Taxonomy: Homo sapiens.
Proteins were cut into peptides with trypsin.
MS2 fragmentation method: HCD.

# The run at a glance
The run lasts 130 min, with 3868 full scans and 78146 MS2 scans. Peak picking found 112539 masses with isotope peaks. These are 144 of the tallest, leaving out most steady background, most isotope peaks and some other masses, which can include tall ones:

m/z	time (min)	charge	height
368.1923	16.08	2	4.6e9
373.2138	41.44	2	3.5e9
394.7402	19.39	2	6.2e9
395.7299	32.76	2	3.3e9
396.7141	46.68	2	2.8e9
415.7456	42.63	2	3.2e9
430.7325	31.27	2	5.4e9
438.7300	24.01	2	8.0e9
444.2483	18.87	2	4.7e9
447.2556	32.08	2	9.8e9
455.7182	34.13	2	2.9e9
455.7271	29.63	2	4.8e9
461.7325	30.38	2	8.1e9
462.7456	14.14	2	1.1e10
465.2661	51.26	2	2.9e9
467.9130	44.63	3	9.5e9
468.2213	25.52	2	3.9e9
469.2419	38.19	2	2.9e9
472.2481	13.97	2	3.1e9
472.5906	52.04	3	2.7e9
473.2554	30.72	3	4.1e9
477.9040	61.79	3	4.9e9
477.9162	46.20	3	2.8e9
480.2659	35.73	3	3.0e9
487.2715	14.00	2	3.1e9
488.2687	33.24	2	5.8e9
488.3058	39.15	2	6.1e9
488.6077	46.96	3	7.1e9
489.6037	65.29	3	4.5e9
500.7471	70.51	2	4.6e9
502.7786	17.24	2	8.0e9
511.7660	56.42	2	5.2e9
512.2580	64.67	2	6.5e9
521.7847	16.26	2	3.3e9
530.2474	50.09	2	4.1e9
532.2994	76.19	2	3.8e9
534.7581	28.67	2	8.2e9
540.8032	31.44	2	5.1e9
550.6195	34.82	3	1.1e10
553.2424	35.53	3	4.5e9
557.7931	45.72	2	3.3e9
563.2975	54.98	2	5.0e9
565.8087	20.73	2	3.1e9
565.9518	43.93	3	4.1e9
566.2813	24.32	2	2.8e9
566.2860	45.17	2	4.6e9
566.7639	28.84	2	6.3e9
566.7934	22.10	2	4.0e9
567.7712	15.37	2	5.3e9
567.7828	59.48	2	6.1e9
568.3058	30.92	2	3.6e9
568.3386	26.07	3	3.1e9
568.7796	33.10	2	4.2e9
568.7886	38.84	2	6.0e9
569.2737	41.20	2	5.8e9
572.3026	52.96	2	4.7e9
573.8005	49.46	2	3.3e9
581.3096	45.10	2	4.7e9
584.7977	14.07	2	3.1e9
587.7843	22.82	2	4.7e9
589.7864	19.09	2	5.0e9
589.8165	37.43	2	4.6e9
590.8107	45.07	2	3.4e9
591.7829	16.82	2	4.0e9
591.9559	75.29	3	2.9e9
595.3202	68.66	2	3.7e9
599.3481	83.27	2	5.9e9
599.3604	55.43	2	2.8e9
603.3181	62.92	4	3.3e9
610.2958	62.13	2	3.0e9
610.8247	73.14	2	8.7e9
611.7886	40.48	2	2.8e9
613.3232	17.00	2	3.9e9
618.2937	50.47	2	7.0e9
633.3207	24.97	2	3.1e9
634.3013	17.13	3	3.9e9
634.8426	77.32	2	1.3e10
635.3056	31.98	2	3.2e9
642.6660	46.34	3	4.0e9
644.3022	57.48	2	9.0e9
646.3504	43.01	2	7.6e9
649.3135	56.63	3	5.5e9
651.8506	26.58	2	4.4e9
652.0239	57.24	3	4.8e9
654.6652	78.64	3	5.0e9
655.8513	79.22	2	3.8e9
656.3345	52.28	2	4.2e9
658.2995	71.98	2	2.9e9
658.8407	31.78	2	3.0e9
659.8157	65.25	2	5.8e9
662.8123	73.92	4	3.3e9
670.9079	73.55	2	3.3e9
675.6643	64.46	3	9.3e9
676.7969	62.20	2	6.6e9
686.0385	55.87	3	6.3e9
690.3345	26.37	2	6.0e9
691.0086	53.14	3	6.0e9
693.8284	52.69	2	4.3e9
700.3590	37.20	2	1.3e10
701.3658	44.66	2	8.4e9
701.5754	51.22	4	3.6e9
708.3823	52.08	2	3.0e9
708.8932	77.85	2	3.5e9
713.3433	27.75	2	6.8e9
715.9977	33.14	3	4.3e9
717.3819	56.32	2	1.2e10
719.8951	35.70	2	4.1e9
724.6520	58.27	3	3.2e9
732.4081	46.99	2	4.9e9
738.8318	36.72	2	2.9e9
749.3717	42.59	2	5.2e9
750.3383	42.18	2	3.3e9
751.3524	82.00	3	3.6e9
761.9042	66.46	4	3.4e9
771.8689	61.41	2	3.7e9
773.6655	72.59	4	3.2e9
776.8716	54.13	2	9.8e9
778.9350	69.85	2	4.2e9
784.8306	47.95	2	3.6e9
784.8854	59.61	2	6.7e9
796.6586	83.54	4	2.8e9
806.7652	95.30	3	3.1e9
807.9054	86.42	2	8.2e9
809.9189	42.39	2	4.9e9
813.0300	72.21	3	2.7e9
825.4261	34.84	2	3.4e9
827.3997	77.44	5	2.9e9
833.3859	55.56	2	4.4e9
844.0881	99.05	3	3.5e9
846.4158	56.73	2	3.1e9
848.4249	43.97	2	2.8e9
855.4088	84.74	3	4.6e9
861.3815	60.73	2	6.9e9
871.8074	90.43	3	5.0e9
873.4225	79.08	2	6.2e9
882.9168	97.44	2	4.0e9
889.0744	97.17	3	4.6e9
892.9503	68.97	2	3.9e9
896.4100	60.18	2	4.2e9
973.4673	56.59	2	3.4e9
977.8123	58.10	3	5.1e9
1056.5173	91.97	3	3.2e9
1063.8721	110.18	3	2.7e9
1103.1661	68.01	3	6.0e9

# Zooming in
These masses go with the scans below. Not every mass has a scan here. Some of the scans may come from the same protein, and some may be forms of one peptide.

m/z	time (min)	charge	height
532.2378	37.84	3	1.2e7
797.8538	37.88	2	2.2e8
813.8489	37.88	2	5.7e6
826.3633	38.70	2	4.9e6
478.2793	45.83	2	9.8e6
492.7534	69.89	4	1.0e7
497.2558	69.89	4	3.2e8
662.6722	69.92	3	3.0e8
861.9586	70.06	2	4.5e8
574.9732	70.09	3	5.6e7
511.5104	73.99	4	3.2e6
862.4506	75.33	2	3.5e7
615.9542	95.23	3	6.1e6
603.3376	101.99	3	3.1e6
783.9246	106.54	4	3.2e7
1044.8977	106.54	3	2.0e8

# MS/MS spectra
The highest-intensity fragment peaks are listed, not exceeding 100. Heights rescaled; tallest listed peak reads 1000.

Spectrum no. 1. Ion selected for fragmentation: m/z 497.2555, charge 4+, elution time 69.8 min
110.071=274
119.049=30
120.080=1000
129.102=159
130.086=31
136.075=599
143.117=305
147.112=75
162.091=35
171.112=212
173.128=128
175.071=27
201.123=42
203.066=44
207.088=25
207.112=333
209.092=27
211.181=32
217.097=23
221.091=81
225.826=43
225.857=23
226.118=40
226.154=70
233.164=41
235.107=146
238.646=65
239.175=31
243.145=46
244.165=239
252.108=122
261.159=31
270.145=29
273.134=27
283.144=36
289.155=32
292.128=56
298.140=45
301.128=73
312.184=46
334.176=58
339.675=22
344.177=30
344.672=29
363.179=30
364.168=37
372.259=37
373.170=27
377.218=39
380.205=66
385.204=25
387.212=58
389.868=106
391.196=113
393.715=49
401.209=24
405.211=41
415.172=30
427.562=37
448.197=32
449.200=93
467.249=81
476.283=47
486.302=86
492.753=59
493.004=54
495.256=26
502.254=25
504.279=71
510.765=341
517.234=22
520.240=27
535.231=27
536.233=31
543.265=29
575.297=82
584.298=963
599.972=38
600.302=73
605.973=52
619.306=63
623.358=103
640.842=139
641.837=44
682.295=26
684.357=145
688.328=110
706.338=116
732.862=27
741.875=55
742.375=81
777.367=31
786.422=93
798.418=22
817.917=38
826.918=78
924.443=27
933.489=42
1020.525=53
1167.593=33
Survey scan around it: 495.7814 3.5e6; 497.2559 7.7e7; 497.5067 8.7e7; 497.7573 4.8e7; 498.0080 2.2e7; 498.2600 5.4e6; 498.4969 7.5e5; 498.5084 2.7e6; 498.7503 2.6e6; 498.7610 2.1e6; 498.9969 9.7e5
Annotated peaks:
| m/z | ion |
|---|---|
| 147.112 | y1 +K |
| 244.165 | y2 +P |
| 372.259 | y3 +K |
| 486.302 | y4 +N |
| 623.358 | y5 +H |
| 312.184 | y5²⁺ |
| 786.422 | y6 +Y |
| 393.715 | y6²⁺ |
| 933.489 | y7 +F |
| 467.249 | y7²⁺ |
| 1020.525 | y8 +S |
| 510.765 | y8²⁺ |
| 1167.593 | y9 +F |
| 584.298 | y9²⁺ |
| 389.868 | y9³⁺ |
| 640.842 | y10²⁺ +L |
| 427.562 | y10³⁺ |
| 684.357 | y11²⁺ +S |
| 741.875 | y12²⁺ +D |
| 798.418 | y13²⁺ +I |
| 826.918 | y14²⁺ +G |
| 605.973 | y15³⁺ +Y |
| 171.112 | b2 +VA |
| 334.176 | b3 +Y |
| 391.196 | b4 +G |
| 504.279 | b5 +I |
| 619.306 | b6 +D |
| 706.338 | b7 +S |
| 129.102 | y1-H2O |
| 130.086 | y1-NH3 |
| 226.154 | y2-H2O |
| 385.204 | y6-NH3²⁺ |
| 502.254 | y8-NH3²⁺ |
| 575.297 | y9-H2O²⁺ |
| 732.862 | y12-H2O²⁺ |
| 817.917 | y14-H2O²⁺ |
| 688.328 | b7-H2O |
| 143.117 | a2 |
| 476.283 | a5 |
| 492.753 | precursor-H2O⁴⁺ |
| 493.004 | precursor-NH3⁴⁺ |
| 173.128 | internal SL-CO |
| 175.071 | internal DS-CO |
| 201.123 | internal SL |
| 203.066 | internal DS |
| 207.112 | internal AY-CO |
| 221.091 | internal YG |
| 233.164 | internal LF-CO |
| 235.107 | internal AY |
| 243.145 | internal NK |
| 252.108 | internal HN |
| 261.159 | internal LF |
| 273.134 | internal YH-CO |
| 292.128 | internal AYG |
| 301.128 | internal YH |
| 373.170 | internal GIDS |
| 380.205 | internal HNK |
| 405.211 | internal AYGI |
| 415.172 | internal YHN |
| 448.197 | internal FYH |
| 449.200 | internal YGID |
| 495.256 | internal LFSF |
| 535.231 | internal SFYH |
| 543.265 | internal YHNK |
| 110.071 | imm. H |
| 120.080 | imm. F |
| 136.075 | imm. Y |
| 742.375 | y12²⁺ isotope |
Peptide: VAYGIDSLFSFYHNKPK
Confidence: 0.99
Source protein: Actin-related protein 5 (ACTR5, Q9H9F9)

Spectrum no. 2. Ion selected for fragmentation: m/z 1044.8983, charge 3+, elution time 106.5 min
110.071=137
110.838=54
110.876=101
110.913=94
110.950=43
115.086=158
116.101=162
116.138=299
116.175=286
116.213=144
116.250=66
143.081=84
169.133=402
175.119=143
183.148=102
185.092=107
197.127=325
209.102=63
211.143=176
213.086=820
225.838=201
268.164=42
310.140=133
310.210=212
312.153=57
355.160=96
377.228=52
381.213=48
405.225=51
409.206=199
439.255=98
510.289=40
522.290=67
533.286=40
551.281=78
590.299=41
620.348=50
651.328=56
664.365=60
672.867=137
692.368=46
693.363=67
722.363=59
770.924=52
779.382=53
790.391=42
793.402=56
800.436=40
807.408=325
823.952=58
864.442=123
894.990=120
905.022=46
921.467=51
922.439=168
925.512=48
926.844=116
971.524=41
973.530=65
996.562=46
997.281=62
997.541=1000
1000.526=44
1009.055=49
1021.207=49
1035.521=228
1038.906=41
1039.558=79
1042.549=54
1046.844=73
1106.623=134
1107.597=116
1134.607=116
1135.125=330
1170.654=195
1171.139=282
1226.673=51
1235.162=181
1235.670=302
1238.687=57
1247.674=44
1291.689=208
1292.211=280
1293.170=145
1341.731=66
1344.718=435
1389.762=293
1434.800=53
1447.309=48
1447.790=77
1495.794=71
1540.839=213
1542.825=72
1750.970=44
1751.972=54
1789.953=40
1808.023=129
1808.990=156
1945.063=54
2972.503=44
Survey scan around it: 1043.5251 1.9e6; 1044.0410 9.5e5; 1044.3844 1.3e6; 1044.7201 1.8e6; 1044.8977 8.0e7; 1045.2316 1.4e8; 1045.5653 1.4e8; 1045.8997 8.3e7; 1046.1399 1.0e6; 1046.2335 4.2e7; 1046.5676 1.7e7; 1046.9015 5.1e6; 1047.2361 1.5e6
Annotated peaks:
| m/z | ion |
|---|---|
| 175.119 | y1 +R |
| 693.363 | y6 |
| 807.408 | y7 +N |
| 922.439 | y8 +D |
| 1035.521 | y9 +L |
| 1134.607 | y10 +V |
| 1247.674 | y11 +L |
| 1344.718 | y12 +P |
| 672.867 | y12²⁺ |
| 1540.839 | y14 +PV |
| 770.924 | y14²⁺ |
| 1750.970 | y16 +PL |
| 1808.023 | y17 +G |
| 1945.063 | y18 +H |
| 1106.623 | y21²⁺ +PVA |
| 1135.125 | y22²⁺ +G |
| 1170.654 | y23²⁺ +A |
| 1235.162 | y24²⁺ +E |
| 1291.689 | y25²⁺ +L |
| 1389.762 | y27²⁺ +PV |
| 1495.794 | y29²⁺ +PD |
| 997.541 | y29³⁺ |
| 143.081 | b2 +AA |
| 355.160 | b4 +PD |
| 551.281 | b6 +PV |
| 664.365 | b7 +L |
| 793.402 | b8 +E |
| 864.442 | b9 +A |
| 921.467 | b10 +G |
| 894.990 | b19²⁺ |
| 790.391 | y7-NH3 |
| 115.086 | a2 |
| 1038.906 | precursor-H2O³⁺ |
| 268.164 | internal PVA |
| 310.140 | internal PDP |
| 310.210 | internal PVL |
| 312.153 | internal DPV |
| 405.225 | internal PVAH |
| 409.206 | internal PDPV |
| 439.255 | internal PVLE |
| 510.289 | internal PVLEA |
| 522.290 | internal PDPVL |
| 110.071 | imm. H |
| 1235.670 | y24²⁺ isotope |
| 1751.972 | y16 isotope |
Peptide: AAPDPVLEAGPVAHGPLPVPLVLDNGSFQVR
Confidence: 0.99
Source protein: Actin-related protein 5 (ACTR5, Q9H9F9)

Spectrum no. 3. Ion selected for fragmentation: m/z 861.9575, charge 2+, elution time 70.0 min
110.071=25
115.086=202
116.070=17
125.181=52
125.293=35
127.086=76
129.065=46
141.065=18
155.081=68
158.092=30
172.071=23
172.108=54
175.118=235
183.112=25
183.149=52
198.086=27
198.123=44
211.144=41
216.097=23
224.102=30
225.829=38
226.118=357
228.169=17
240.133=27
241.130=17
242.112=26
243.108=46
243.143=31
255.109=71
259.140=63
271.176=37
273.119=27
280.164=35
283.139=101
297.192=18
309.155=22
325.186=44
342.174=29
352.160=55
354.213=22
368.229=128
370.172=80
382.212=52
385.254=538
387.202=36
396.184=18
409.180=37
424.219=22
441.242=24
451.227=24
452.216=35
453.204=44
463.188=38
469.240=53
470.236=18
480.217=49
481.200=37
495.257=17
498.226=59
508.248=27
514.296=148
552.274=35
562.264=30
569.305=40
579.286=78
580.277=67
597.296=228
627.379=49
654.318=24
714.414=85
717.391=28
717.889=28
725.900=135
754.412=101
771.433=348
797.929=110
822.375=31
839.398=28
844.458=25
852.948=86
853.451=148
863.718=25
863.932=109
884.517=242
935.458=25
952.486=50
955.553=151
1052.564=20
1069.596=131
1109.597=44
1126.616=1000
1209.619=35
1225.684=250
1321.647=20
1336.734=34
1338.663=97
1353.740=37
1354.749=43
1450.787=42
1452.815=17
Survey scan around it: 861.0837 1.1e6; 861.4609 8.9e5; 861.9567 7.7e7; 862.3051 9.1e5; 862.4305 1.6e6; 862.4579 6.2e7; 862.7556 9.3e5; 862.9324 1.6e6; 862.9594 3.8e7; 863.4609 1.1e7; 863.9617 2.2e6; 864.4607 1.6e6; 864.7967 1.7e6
Annotated peaks:
| m/z | ion |
|---|---|
| 175.118 | y1 +R |
| 385.254 | y3 +PL |
| 514.296 | y4 +E |
| 627.379 | y5 +L |
| 714.414 | y6 +S |
| 771.433 | y7 +G |
| 884.517 | y8 +L |
| 955.553 | y9 +A |
| 1069.596 | y10 +N |
| 1126.616 | y11 +G |
| 1225.684 | y12 +V |
| 1353.740 | y13 +Q |
| 1450.787 | y14 +P |
| 725.900 | y14²⁺ |
| 754.412 | y15²⁺ +G |
| 797.929 | y16²⁺ +S |
| 129.065 | b2 +GA |
| 216.097 | b3 +S |
| 273.119 | b4 +G |
| 370.172 | b5 +P |
| 498.226 | b6 +Q |
| 597.296 | b7 +V |
| 654.318 | b8 +G |
| 839.398 | b10 +NA |
| 952.486 | b11 +L |
| 1209.619 | b14 +GSL |
| 1338.663 | b15 +E |
| 158.092 | y1-NH3 |
| 271.176 | y2-NH3 |
| 368.229 | y3-NH3 |
| 1052.564 | y10-NH3 |
| 1109.597 | y11-NH3 |
| 717.391 | y14-NH3²⁺ |
| 198.086 | b3-H2O |
| 255.109 | b4-H2O |
| 352.160 | b5-H2O |
| 480.217 | b6-H2O |
| 481.200 | b6-NH3 |
| 579.286 | b7-H2O |
| 822.375 | b10-NH3 |
| 935.458 | b11-NH3 |
| 342.174 | a5 |
| 470.236 | a6 |
| 569.305 | a7 |
| 852.948 | precursor-H2O²⁺ |
| 853.451 | precursor-NH3²⁺ |
| 127.086 | internal GP-CO |
| 155.081 | internal GP |
| 172.071 | internal GN |
| 183.149 | internal PL-CO |
| 198.123 | internal PQ-CO |
| 211.144 | internal PL |
| 224.102 | internal SGP-H2O |
| 226.118 | internal PQ |
| 242.112 | internal SGP |
| 243.108 | internal GNA |
| 283.139 | internal GPQ |
| 325.186 | internal PQV |
| 717.889 | y14-NH3²⁺ isotope |
| 1354.749 | y13 isotope |
Peptide: GASGPQVGNALGSLEPLR
Confidence: 0.99
Source protein: Actin-related protein 5 (ACTR5, Q9H9F9)

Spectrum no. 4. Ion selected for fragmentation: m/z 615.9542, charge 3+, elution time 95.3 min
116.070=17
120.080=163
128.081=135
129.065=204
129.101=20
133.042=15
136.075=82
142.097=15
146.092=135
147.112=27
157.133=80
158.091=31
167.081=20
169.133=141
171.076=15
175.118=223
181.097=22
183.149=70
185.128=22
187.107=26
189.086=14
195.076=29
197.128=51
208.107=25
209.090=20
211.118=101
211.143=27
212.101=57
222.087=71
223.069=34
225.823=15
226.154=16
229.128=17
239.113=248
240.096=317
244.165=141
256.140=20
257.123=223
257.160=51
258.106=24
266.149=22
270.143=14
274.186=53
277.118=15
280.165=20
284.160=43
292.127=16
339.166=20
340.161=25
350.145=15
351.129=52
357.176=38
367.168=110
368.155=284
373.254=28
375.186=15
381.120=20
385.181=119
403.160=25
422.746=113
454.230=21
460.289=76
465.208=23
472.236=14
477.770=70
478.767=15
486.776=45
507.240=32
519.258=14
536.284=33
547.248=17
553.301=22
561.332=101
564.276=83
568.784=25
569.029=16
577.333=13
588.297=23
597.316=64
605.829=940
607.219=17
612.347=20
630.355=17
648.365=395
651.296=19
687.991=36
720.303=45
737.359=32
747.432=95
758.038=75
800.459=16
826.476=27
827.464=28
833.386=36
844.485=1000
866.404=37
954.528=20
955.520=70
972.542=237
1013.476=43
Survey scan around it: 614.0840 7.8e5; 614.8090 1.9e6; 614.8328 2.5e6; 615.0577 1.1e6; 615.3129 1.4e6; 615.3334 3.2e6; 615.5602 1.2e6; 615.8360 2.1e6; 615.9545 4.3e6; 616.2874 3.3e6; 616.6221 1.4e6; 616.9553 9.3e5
Annotated peaks:
| m/z | ion |
|---|---|
| 147.112 | y1 +K |
| 244.165 | y2 +P |
| 577.333 | y5 +YGI |
| 737.359 | y6 +C(+57.02) |
| 866.404 | y7 +E |
| 1013.476 | y8 +F |
| 507.240 | y8²⁺ |
| 607.219 | b5 |
| 720.303 | b6 +L |
| 833.386 | b7 +L |
| 129.101 | y1-H2O |
| 226.154 | y2-H2O |
| 120.080 | imm. F |
| 133.042 | imm. C(cam) |
| 136.075 | imm. Y |
Peptide: QMMSELLFEC(+57.02)YGIPK
Confidence: 0.90
Source protein: Actin-related protein 5 (ACTR5, Q9H9F9)

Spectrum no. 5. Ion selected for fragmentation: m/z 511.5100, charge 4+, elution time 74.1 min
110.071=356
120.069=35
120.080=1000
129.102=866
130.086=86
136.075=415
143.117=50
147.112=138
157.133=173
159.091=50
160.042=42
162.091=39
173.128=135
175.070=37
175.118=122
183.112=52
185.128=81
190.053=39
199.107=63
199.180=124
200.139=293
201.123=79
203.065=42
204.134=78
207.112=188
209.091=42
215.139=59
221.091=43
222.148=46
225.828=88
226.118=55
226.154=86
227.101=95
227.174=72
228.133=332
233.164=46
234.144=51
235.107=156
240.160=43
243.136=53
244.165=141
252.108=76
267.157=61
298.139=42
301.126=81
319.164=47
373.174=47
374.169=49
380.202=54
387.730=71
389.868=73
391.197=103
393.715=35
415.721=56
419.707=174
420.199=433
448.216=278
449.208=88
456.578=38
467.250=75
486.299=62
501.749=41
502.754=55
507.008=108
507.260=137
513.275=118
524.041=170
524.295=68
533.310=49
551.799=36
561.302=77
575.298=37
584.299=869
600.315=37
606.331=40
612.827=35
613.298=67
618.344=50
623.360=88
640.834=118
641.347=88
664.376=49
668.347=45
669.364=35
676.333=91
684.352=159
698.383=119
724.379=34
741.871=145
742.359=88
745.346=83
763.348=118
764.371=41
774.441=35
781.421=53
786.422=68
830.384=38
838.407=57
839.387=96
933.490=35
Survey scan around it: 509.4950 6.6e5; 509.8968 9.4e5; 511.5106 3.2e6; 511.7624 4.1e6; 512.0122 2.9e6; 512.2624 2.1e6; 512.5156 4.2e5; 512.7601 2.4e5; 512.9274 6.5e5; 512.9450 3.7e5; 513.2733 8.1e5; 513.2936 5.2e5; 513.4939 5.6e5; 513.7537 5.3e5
Against scan 1, the neutral mass is about 57.02 Da heavier. Recurring here: that scan's y6²⁺, y7, y7²⁺, y9²⁺, y9³⁺, y10²⁺, y11²⁺ and y12²⁺. Moved by the same mass: that scan's b2 to 228.133, b3 to 391.197, b4 to 448.216, b5 to 561.302, b6 to 676.333.
Annotated peaks:
| m/z | ion |
|---|---|
| 147.112 | y1 +K |
| 244.165 | y2 +P |
| 486.299 | y4 +NK |
| 623.360 | y5 +H |
| 786.422 | y6 +Y |
| 393.715 | y6²⁺ |
| 933.490 | y7 +F |
| 467.250 | y7²⁺ |
| 584.299 | y9²⁺ +FS |
| 389.868 | y9³⁺ |
| 640.834 | y10²⁺ +L |
| 684.352 | y11²⁺ +S |
| 456.578 | y11³⁺ |
| 741.871 | y12²⁺ +D |
| 228.133 | b2 +(+57.02)-VA |
| 391.197 | b3 +Y |
| 448.216 | b4 +G |
| 561.302 | b5 +I |
| 676.333 | b6 +D |
| 130.086 | y1-NH3 |
| 226.154 | y2-H2O |
| 606.331 | y5-NH3 |
| 575.298 | y9-H2O²⁺ |
| 745.346 | b7-H2O |
| 129.102 | a1 |
| 200.139 | a2 |
| 533.310 | a5 |
| 507.008 | precursor-H2O⁴⁺ |
| 507.260 | precursor-NH3⁴⁺ |
| 173.128 | internal SL-CO |
| 175.070 | internal DS-CO |
| 183.112 | internal SL-H2O |
| 201.123 | internal SL |
| 203.065 | internal DS |
| 207.112 | internal AY-CO |
| 221.091 | internal YG |
| 235.107 | internal AY |
| 252.108 | internal HN |
| 301.126 | internal YH |
| 380.202 | internal HNK |
| 110.071 | imm. H |
| 120.080 | imm. F |
| 136.075 | imm. Y |
Peptide: (+57.02)-VAYGIDSLFSFYHNKPK
Confidence: 0.70
Source protein: Actin-related protein 5 (ACTR5, Q9H9F9), if the peptide is right

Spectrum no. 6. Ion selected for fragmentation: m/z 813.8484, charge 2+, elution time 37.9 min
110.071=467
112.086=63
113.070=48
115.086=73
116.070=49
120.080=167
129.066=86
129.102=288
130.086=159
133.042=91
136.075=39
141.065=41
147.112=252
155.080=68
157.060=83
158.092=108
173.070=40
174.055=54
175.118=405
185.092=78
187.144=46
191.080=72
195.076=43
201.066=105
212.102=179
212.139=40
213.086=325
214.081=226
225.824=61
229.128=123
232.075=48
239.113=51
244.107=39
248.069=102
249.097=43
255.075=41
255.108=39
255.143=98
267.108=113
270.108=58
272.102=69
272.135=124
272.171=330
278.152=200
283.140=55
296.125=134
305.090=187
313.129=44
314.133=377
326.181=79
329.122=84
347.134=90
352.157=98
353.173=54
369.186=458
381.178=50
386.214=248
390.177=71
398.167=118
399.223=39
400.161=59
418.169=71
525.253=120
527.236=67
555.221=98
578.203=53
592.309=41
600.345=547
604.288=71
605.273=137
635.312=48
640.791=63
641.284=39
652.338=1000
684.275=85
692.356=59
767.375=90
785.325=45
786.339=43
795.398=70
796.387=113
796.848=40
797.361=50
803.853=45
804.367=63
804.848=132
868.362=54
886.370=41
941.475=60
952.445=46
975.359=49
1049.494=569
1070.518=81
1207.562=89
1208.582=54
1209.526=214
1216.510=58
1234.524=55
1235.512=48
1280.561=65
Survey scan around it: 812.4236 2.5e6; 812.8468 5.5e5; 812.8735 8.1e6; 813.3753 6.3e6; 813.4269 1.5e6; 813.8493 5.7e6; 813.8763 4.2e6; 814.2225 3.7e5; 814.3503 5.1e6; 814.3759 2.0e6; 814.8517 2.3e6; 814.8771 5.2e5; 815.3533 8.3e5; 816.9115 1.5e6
Annotated peaks:
| m/z | ion |
|---|---|
| 175.118 | y1 +R |
| 272.171 | y2 +P |
| 652.338 | y6 |
| 952.445 | y9 +GQD |
| 1049.494 | y10 +P |
| 525.253 | y10²⁺ |
| 1209.526 | y11 +C(+57.02) |
| 605.273 | y11²⁺ |
| 1280.561 | y12 +A |
| 640.791 | y12²⁺ |
| 129.066 | b2 +AG |
| 347.134 | b3 +W(+31.99) |
| 418.169 | b4 +A |
| 578.203 | b5 +C(+57.02) |
| 975.359 | b9 |
| 158.092 | y1-NH3 |
| 255.143 | y2-NH3 |
| 635.312 | y6-NH3 |
| 329.122 | b3-H2O |
| 400.161 | b4-H2O |
| 390.177 | a4 |
| 804.848 | precursor-H2O²⁺ |
| 270.108 | internal DPG |
| 283.140 | internal PGQ |
| 381.178 | internal PGPE |
| 398.167 | internal PGQD |
| 112.086 | imm. R-NH3 |
| 133.042 | imm. C(cam) |
Peptide: AGW(+31.99)AC(+57.02)PGQDPGPEPR
Confidence: 0.90
Source protein: Actin-related protein 5 (ACTR5, Q9H9F9)

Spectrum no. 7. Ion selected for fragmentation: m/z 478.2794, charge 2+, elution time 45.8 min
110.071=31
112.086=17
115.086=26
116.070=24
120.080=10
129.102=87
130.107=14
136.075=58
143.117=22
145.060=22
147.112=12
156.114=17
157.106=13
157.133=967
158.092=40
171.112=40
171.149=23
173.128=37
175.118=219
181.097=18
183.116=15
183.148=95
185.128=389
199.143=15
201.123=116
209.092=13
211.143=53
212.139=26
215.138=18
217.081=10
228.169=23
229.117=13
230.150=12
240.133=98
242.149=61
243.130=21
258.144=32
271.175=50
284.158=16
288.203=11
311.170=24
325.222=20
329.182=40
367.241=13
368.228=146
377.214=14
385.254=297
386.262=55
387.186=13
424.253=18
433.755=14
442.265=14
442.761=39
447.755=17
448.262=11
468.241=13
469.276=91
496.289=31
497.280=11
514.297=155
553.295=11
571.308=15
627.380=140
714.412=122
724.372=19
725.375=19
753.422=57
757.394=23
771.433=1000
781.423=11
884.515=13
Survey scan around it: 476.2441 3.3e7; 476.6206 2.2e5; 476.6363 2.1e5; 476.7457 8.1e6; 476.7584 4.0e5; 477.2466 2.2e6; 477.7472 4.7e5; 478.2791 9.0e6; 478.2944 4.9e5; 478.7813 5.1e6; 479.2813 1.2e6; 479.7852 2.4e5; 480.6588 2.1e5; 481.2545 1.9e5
Compared with scan 3, this peptide measures about 767.36 Da lighter. Recurring here: that scan's y1, y3, y4, y5, y6, y7 and y8. Moved by the same mass: that scan's b11 to 185.128 (b2 here), b14 to 442.265 (b5 here), b15 to 571.308 (b6 here).
Annotated peaks:
| m/z | ion |
|---|---|
| 175.118 | y1 +R |
| 288.203 | y2 +L |
| 385.254 | y3 +P |
| 514.297 | y4 +E |
| 627.380 | y5 +L |
| 714.412 | y6 +S |
| 771.433 | y7 +G |
| 884.515 | y8 +L |
| 442.761 | y8²⁺ |
| 185.128 | b2 +AL |
| 242.149 | b3 +G |
| 329.182 | b4 +S |
| 442.265 | b5 +L |
| 571.308 | b6 +E |
| 157.106 | y1-H2O |
| 158.092 | y1-NH3 |
| 271.175 | y2-NH3 |
| 368.228 | y3-NH3 |
| 496.289 | y4-H2O |
| 753.422 | y7-H2O |
| 377.214 | y7-H2O²⁺ |
| 433.755 | y8-H2O²⁺ |
| 311.170 | b4-H2O |
| 424.253 | b5-H2O |
| 553.295 | b6-H2O |
| 157.133 | a2 |
| 469.276 | precursor-H2O²⁺ |
| 143.117 | internal LG-CO |
| 145.060 | internal GS |
| 171.112 | internal LG |
| 173.128 | internal SL-CO |
| 183.148 | internal PL-CO |
| 201.123 | internal SL |
| 211.143 | internal PL |
| 240.133 | internal LGS-H2O |
| 258.144 | internal LGS |
| 387.186 | internal GSLE |
| 112.086 | imm. R-NH3 |
Peptide: ALGSLEPLR
Confidence: 0.99
Source protein: Actin-related protein 5 (ACTR5, Q9H9F9)

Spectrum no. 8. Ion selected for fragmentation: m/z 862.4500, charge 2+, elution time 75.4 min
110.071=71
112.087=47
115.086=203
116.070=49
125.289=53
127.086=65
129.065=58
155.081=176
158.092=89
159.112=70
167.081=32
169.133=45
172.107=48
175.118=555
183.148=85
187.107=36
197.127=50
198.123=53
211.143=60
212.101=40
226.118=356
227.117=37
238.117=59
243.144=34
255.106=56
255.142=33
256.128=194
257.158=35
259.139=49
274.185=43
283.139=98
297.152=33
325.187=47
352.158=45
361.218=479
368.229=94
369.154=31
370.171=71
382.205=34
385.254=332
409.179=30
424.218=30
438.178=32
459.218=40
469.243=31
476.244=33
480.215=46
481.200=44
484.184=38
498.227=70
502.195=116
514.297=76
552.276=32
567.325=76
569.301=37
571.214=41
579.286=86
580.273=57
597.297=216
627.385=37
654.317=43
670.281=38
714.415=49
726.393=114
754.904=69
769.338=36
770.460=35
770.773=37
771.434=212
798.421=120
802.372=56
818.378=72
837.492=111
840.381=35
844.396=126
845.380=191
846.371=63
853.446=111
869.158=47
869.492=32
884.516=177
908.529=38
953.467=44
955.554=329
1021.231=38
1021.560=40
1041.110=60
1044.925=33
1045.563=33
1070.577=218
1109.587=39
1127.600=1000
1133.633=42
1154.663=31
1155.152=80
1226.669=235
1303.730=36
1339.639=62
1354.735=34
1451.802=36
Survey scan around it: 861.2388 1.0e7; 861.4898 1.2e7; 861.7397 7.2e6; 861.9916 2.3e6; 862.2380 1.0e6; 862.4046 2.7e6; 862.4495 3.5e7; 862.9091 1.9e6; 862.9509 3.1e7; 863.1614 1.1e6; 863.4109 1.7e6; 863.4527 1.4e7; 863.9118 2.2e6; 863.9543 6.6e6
Relative to scan 3, the neutral mass is about 0.99 Da heavier. Recurring here: that scan's y1, y3, y4, y5, y6, y7, y8 and y9. Shifted by that mass: scan 3's b10 to 840.381, b11 to 953.467, b15 to 1339.639, y10 to 1070.577, y11 to 1127.600.
Annotated peaks:
| m/z | ion |
|---|---|
| 175.118 | y1 +R |
| 385.254 | y3 +PL |
| 514.297 | y4 +E |
| 627.385 | y5 +L |
| 714.415 | y6 +S |
| 771.434 | y7 +G |
| 884.516 | y8 +L |
| 955.554 | y9 +A |
| 1070.577 | y10 +N(+0.98) |
| 1127.600 | y11 +G |
| 1226.669 | y12 +V |
| 1354.735 | y13 +Q |
| 726.393 | y14²⁺ +P |
| 754.904 | y15²⁺ +G |
| 798.421 | y16²⁺ +S |
| 129.065 | b2 +GA |
| 370.171 | b5 +SGP |
| 498.227 | b6 +Q |
| 597.297 | b7 +V |
| 654.317 | b8 +G |
| 769.338 | b9 +N(+0.98) |
| 840.381 | b10 +A |
| 953.467 | b11 +L |
| 1339.639 | b15 |
| 158.092 | y1-NH3 |
| 368.229 | y3-NH3 |
| 1109.587 | y11-H2O |
| 255.106 | b4-H2O |
| 352.158 | b5-H2O |
| 480.215 | b6-H2O |
| 481.200 | b6-NH3 |
| 579.286 | b7-H2O |
| 580.273 | b7-NH3 |
| 569.301 | a7 |
| 853.446 | precursor-H2O²⁺ |
| 127.086 | internal GP-CO |
| 155.081 | internal GP |
| 183.148 | internal PL-CO |
| 198.123 | internal PQ-CO |
| 211.143 | internal PL |
| 226.118 | internal PQ |
| 283.139 | internal GPQ |
| 325.187 | internal PQV |
| 382.205 | internal GPQV |
| 112.087 | imm. R-NH3 |
Peptide: GASGPQVGN(+0.98)ALGSLEPLR
Confidence: 0.99
Source protein: Actin-related protein 5 (ACTR5, Q9H9F9)

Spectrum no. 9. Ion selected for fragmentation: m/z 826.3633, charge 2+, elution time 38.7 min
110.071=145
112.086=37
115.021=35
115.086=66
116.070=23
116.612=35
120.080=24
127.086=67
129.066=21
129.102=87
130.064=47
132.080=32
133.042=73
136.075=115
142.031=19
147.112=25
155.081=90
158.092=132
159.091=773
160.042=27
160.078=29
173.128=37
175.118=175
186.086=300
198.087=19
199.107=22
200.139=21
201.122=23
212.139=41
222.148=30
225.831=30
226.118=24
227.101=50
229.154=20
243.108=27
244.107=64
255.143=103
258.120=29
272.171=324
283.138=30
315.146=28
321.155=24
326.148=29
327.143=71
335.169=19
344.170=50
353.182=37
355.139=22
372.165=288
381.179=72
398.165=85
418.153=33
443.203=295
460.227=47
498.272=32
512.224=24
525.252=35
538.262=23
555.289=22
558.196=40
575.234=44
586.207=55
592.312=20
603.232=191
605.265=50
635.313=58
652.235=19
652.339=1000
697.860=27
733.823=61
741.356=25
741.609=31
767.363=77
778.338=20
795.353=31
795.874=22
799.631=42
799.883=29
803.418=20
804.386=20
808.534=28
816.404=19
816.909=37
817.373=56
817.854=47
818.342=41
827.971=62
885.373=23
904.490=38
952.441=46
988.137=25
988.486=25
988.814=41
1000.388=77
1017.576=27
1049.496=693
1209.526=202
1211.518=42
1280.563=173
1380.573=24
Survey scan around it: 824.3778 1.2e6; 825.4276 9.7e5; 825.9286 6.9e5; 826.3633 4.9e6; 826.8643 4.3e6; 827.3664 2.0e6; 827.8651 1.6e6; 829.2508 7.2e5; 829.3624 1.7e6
Compared with scan 6, the neutral mass is about 25.03 Da heavier. Shared peaks include that scan's y2, y6, y9, y10, y10²⁺, y11, y11²⁺ and y12. Moved by the same mass: scan 6's b3 to 372.165, b4 to 443.203, b5 to 603.232, b9 to 1000.388.
Annotated peaks:
| m/z | ion |
|---|---|
| 175.118 | y1 +R |
| 272.171 | y2 +P |
| 555.289 | y5 +GPE |
| 652.339 | y6 +P |
| 767.363 | y7 +D |
| 952.441 | y9 +GQ |
| 1049.496 | y10 +P |
| 525.252 | y10²⁺ |
| 1209.526 | y11 +C(+57.02) |
| 605.265 | y11²⁺ |
| 1280.563 | y12 +A |
| 733.823 | y13²⁺ +W |
| 129.066 | b1 +(+57.02)-A |
| 186.086 | b2 +G |
| 372.165 | b3 +W |
| 443.203 | b4 +A |
| 603.232 | b5 +C(+57.02) |
| 885.373 | b8 +PGQ |
| 1000.388 | b9 +D |
| 255.143 | y2-NH3 |
| 538.262 | y5-NH3 |
| 635.313 | y6-NH3 |
| 158.092 | a2 |
| 344.170 | a3 |
| 575.234 | a5 |
| 817.854 | precursor-NH3²⁺ |
| 127.086 | internal PG-CO |
| 155.081 | internal PG |
| 199.107 | internal PE-CO |
| 227.101 | internal PE |
| 244.107 | internal GW |
| 258.120 | internal WA |
| 283.138 | internal PGQ |
| 315.146 | internal GWA |
| 398.165 | internal PGQD |
| 418.153 | internal WAC(+57.02) |
| 112.086 | imm. R-NH3 |
| 133.042 | imm. C(cam) |
| 159.091 | imm. W |
Peptide: (+57.02)-AGWAC(+57.02)PGQDPGPEPR
Confidence: 0.85
Source protein: Actin-related protein 5 (ACTR5, Q9H9F9)

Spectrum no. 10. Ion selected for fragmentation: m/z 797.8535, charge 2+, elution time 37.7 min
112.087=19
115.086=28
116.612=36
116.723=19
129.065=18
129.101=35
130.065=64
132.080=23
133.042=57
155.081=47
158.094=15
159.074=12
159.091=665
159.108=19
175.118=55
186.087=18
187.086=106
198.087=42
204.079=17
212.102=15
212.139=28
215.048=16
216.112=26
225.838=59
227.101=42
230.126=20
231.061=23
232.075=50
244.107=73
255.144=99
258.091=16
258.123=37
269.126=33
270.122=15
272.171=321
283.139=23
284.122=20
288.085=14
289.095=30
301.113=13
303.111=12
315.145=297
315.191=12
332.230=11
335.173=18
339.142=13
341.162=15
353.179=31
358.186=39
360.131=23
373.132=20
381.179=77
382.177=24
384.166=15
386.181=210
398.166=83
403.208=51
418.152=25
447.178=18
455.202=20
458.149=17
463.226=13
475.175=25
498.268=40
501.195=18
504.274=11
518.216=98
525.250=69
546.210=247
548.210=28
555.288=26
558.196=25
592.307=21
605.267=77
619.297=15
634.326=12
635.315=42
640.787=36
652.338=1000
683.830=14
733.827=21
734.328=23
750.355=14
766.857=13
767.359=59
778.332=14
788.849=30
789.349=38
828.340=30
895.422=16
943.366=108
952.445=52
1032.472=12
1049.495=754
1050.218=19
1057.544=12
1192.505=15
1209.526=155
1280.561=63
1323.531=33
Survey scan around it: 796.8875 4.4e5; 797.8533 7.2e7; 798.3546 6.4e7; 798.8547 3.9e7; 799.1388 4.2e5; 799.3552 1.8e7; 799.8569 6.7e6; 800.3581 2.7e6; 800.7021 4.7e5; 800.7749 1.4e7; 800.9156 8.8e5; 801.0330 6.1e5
Against scan 9, this peptide measures about 57.02 Da lighter. Shared peaks include that scan's y7, y9, y10, y10²⁺, y11, y11²⁺, y12 and y13²⁺. Moved by the same mass: scan 9's b2 to 129.065, b3 to 315.145, b4 to 386.181, b5 to 546.210, b8 to 828.340.
Annotated peaks:
| m/z | ion |
|---|---|
| 175.118 | y1 +R |
| 272.171 | y2 +P |
| 498.268 | y4 +PE |
| 555.288 | y5 +G |
| 652.338 | y6 +P |
| 767.359 | y7 +D |
| 895.422 | y8 +Q |
| 952.445 | y9 +G |
| 1049.495 | y10 +P |
| 525.250 | y10²⁺ |
| 1209.526 | y11 +C(+57.02) |
| 605.267 | y11²⁺ |
| 1280.561 | y12 +A |
| 640.787 | y12²⁺ |
| 733.827 | y13²⁺ +W |
| 129.065 | b2 +AG |
| 315.145 | b3 +W |
| 386.181 | b4 +A |
| 546.210 | b5 +C(+57.02) |
| 828.340 | b8 +PGQ |
| 943.366 | b9 +D |
| 1323.531 | b13 |
| 158.094 | y1-NH3 |
| 255.144 | y2-NH3 |
| 634.326 | y6-H2O |
| 635.315 | y6-NH3 |
| 1032.472 | y10-NH3 |
| 1192.505 | y11-NH3 |
| 358.186 | a4 |
| 518.216 | a5 |
| 788.849 | precursor-H2O²⁺ |
| 789.349 | precursor-NH3²⁺ |
| 155.081 | internal PG |
| 186.087 | internal GQ |
| 204.079 | internal AC(+57.02)-CO |
| 216.112 | internal GW-CO |
| 227.101 | internal PE |
| 230.126 | internal WA-CO |
| 232.075 | internal AC(+57.02) |
| 244.107 | internal GW |
| 258.091 | internal C(+57.02)P |
| 258.123 | internal WA |
| 283.139 | internal PGQ |
| 284.122 | internal GPE |
| 301.113 | internal GQD |
| 398.166 | internal PGQD |
| 418.152 | internal WAC(+57.02) |
| 475.175 | internal GWAC(+57.02) |
| 112.087 | imm. R-NH3 |
| 133.042 | imm. C(cam) |
| 159.091 | imm. W |
| 734.328 | y13²⁺ isotope |
Peptide: AGWAC(+57.02)PGQDPGPEPR
Confidence: 0.99
Source protein: Actin-related protein 5 (ACTR5, Q9H9F9)

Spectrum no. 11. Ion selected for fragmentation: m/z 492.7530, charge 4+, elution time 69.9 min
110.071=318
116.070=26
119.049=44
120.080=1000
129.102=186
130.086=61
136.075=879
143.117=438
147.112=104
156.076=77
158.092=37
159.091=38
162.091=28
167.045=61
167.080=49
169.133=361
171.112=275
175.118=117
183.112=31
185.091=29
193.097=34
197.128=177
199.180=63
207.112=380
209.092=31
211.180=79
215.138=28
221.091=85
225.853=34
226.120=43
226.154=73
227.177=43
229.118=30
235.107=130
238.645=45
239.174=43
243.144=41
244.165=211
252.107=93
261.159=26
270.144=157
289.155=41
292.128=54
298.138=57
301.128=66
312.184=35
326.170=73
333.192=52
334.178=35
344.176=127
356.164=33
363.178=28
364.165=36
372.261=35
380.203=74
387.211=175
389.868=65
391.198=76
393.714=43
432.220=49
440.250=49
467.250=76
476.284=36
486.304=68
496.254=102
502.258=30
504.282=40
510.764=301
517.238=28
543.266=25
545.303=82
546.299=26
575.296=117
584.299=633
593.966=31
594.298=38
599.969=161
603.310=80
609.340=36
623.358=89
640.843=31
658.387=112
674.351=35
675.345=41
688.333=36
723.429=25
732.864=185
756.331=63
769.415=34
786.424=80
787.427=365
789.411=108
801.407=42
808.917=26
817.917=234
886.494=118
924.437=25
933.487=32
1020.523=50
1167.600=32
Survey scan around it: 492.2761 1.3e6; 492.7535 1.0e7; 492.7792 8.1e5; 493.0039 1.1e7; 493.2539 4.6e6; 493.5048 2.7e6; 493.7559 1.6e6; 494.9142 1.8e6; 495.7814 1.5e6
Against scan 1, the neutral mass is about 18.01 Da lighter. Recurring here: scan 1's y7, y7²⁺, y8, y8²⁺, y9, y9²⁺, y9³⁺ and y10²⁺. Shifted by that mass, divided by the ion's charge: scan 1's b7 to 688.333, y11²⁺ to 675.345, y12²⁺ to 732.864, y13²⁺ to 789.411, y14²⁺ to 817.917.
Annotated peaks:
| m/z | ion |
|---|---|
| 147.112 | y1 +K |
| 244.165 | y2 +P |
| 372.261 | y3 +K |
| 486.304 | y4 +N |
| 623.358 | y5 +H |
| 312.184 | y5²⁺ |
| 786.424 | y6 +Y |
| 393.714 | y6²⁺ |
| 933.487 | y7 +F |
| 467.250 | y7²⁺ |
| 1020.523 | y8 +S |
| 510.764 | y8²⁺ |
| 1167.600 | y9 +F |
| 584.299 | y9²⁺ |
| 389.868 | y9³⁺ |
| 640.843 | y10²⁺ +L |
| 675.345 | y11²⁺ +S(-18.01) |
| 732.864 | y12²⁺ +D |
| 789.411 | y13²⁺ +I |
| 817.917 | y14²⁺ +G |
| 599.969 | y15³⁺ +Y |
| 171.112 | b2 +VA |
| 334.178 | b3 +Y |
| 391.198 | b4 +G |
| 504.282 | b5 +I |
| 688.333 | b7 +DS(-18.01) |
| 801.407 | b8 +L |
| 129.102 | y1-H2O |
| 130.086 | y1-NH3 |
| 226.154 | y2-H2O |
| 502.258 | y8-NH3²⁺ |
| 575.296 | y9-H2O²⁺ |
| 808.917 | y14-H2O²⁺ |
| 143.117 | a2 |
| 476.284 | a5 |
| 183.112 | internal S(-18.01)L |
| 193.097 | internal YG-CO |
| 207.112 | internal AY-CO |
| 221.091 | internal YG |
| 229.118 | internal ID |
| 235.107 | internal AY |
| 243.144 | internal NK |
| 252.107 | internal HN |
| 261.159 | internal LF |
| 292.128 | internal AYG |
| 298.138 | internal IDS(-18.01) |
| 301.128 | internal YH |
| 380.203 | internal HNK |
| 543.266 | internal YHNK |
| 110.071 | imm. H |
| 120.080 | imm. F |
| 136.075 | imm. Y |
Peptide: VAYGIDS(-18.01)LFSFYHNKPK
Confidence: 0.70
Not ruled out: VAYGID(-18.01)SLFSFYHNKPK (prob. 0.20)
Same sequence; the site is what is uncertain.
Source protein: Actin-related protein 5 (ACTR5, Q9H9F9)

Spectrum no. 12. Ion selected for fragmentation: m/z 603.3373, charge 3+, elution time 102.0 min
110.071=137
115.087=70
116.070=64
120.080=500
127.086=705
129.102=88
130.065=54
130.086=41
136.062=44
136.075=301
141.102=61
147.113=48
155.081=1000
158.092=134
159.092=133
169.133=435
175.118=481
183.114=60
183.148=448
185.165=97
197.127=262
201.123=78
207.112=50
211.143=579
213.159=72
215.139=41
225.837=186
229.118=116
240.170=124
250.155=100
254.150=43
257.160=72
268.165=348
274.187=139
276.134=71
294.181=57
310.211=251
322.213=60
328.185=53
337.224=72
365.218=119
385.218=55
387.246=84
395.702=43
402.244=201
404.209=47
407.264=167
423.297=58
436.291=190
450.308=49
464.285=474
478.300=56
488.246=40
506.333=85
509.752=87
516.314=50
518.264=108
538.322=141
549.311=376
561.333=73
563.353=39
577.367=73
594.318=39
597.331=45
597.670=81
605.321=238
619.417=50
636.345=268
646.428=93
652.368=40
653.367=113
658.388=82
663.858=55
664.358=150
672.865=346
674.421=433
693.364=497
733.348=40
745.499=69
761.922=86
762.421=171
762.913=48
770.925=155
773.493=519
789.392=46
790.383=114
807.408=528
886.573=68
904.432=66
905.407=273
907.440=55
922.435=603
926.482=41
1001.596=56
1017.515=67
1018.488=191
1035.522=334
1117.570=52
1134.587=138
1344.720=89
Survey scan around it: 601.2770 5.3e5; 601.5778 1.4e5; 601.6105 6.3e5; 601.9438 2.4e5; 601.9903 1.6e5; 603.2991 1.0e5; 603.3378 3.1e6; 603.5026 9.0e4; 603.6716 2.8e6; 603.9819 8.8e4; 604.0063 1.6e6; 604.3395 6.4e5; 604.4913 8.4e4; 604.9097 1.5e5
Against scan 2, this peptide measures about 1324.68 Da lighter. The peaks in common include scan 2's y6, y7, y8, y9, y10, y12, y12²⁺ and y14²⁺.
Annotated peaks:
| m/z | ion |
|---|---|
| 175.118 | y1 +R |
| 274.187 | y2 +V |
| 402.244 | y3 +Q |
| 549.311 | y4 +F |
| 636.345 | y5 +S |
| 693.364 | y6 +G |
| 807.408 | y7 +N |
| 404.209 | y7²⁺ |
| 922.435 | y8 +D |
| 1035.522 | y9 +L |
| 518.264 | y9²⁺ |
| 1134.587 | y10 +V |
| 1344.720 | y12 +PL |
| 672.865 | y12²⁺ |
| 770.925 | y14²⁺ +PV |
| 155.081 | b2 +GP |
| 268.165 | b3 +L |
| 365.218 | b4 +P |
| 464.285 | b5 +V |
| 561.333 | b6 +P |
| 674.421 | b7 +L |
| 773.493 | b8 +V |
| 886.573 | b9 +L |
| 1001.596 | b10 +D |
| 158.092 | y1-NH3 |
| 257.160 | y2-NH3 |
| 385.218 | y3-NH3 |
| 789.392 | y7-H2O |
| 790.383 | y7-NH3 |
| 904.432 | y8-H2O |
| 905.407 | y8-NH3 |
| 1017.515 | y9-H2O |
| 1018.488 | y9-NH3 |
| 509.752 | y9-NH3²⁺ |
| 1117.570 | y10-NH3 |
| 663.858 | y12-H2O²⁺ |
| 664.358 | y12-NH3²⁺ |
| 761.922 | y14-H2O²⁺ |
| 250.155 | b3-H2O |
| 127.086 | a2 |
| 240.170 | a3 |
| 337.224 | a4 |
| 436.291 | a5 |
| 646.428 | a7 |
| 745.499 | a8 |
| 597.331 | precursor-H2O³⁺ |
| 169.133 | internal PV-CO |
| 183.148 | internal PL-CO |
| 185.165 | internal LV-CO |
| 197.127 | internal PV |
| 201.123 | internal LD-CO |
| 211.143 | internal PL |
| 213.159 | internal LV |
| 229.118 | internal LD |
| 276.134 | internal FQ |
| 294.181 | internal PVP |
| 310.211 | internal LPV |
| 328.185 | internal VLD |
| 407.264 | internal PLPV |
| 423.297 | internal PLVL |
| 506.333 | internal PVPLV |
| 538.322 | internal PLVLD |
| 619.417 | internal PVPLVL |
| 652.368 | internal PLVLDN |
| 120.080 | imm. F |
| 597.670 | precursor-H2O³⁺ isotope |
Peptide: GPLPVPLVLDNGSFQVR
Confidence: 0.99
Source protein: Actin-related protein 5 (ACTR5, Q9H9F9)

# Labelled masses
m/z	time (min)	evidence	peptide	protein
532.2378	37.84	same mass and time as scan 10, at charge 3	AGWAC(+57.02)PGQDPGPEPR	ACTR5
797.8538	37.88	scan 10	AGWAC(+57.02)PGQDPGPEPR	ACTR5
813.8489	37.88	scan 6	AGW(+31.99)AC(+57.02)PGQDPGPEPR	ACTR5
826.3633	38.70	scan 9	(+57.02)-AGWAC(+57.02)PGQDPGPEPR	ACTR5
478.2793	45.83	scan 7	ALGSLEPLR	ACTR5
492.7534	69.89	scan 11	VAYGIDS(-18.01)LFSFYHNKPK (site uncertain)	ACTR5
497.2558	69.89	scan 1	VAYGIDSLFSFYHNKPK	ACTR5
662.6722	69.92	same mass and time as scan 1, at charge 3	VAYGIDSLFSFYHNKPK	ACTR5
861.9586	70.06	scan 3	GASGPQVGNALGSLEPLR	ACTR5
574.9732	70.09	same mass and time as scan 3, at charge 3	GASGPQVGNALGSLEPLR	ACTR5
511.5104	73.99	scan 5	(+57.02)-VAYGIDSLFSFYHNKPK (uncertain)	ACTR5, if the peptide is right
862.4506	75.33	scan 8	GASGPQVGN(+0.98)ALGSLEPLR	ACTR5
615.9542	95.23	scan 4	QMMSELLFEC(+57.02)YGIPK	ACTR5
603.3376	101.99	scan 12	GPLPVPLVLDNGSFQVR	ACTR5
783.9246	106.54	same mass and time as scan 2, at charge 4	AAPDPVLEAGPVAHGPLPVPLVLDNGSFQVR	ACTR5
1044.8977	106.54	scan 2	AAPDPVLEAGPVAHGPLPVPLVLDNGSFQVR	ACTR5

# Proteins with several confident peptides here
- Scans 1, 2, 3, 4, 6, 7, 8, 9, 10, 11 and 12: 7 peptides of Actin-related protein 5 (ACTR5, Q9H9F9). These scans cover residues 13-58, 74-91 and 146-177 of its 607 residues. Scan 5 may belong here too.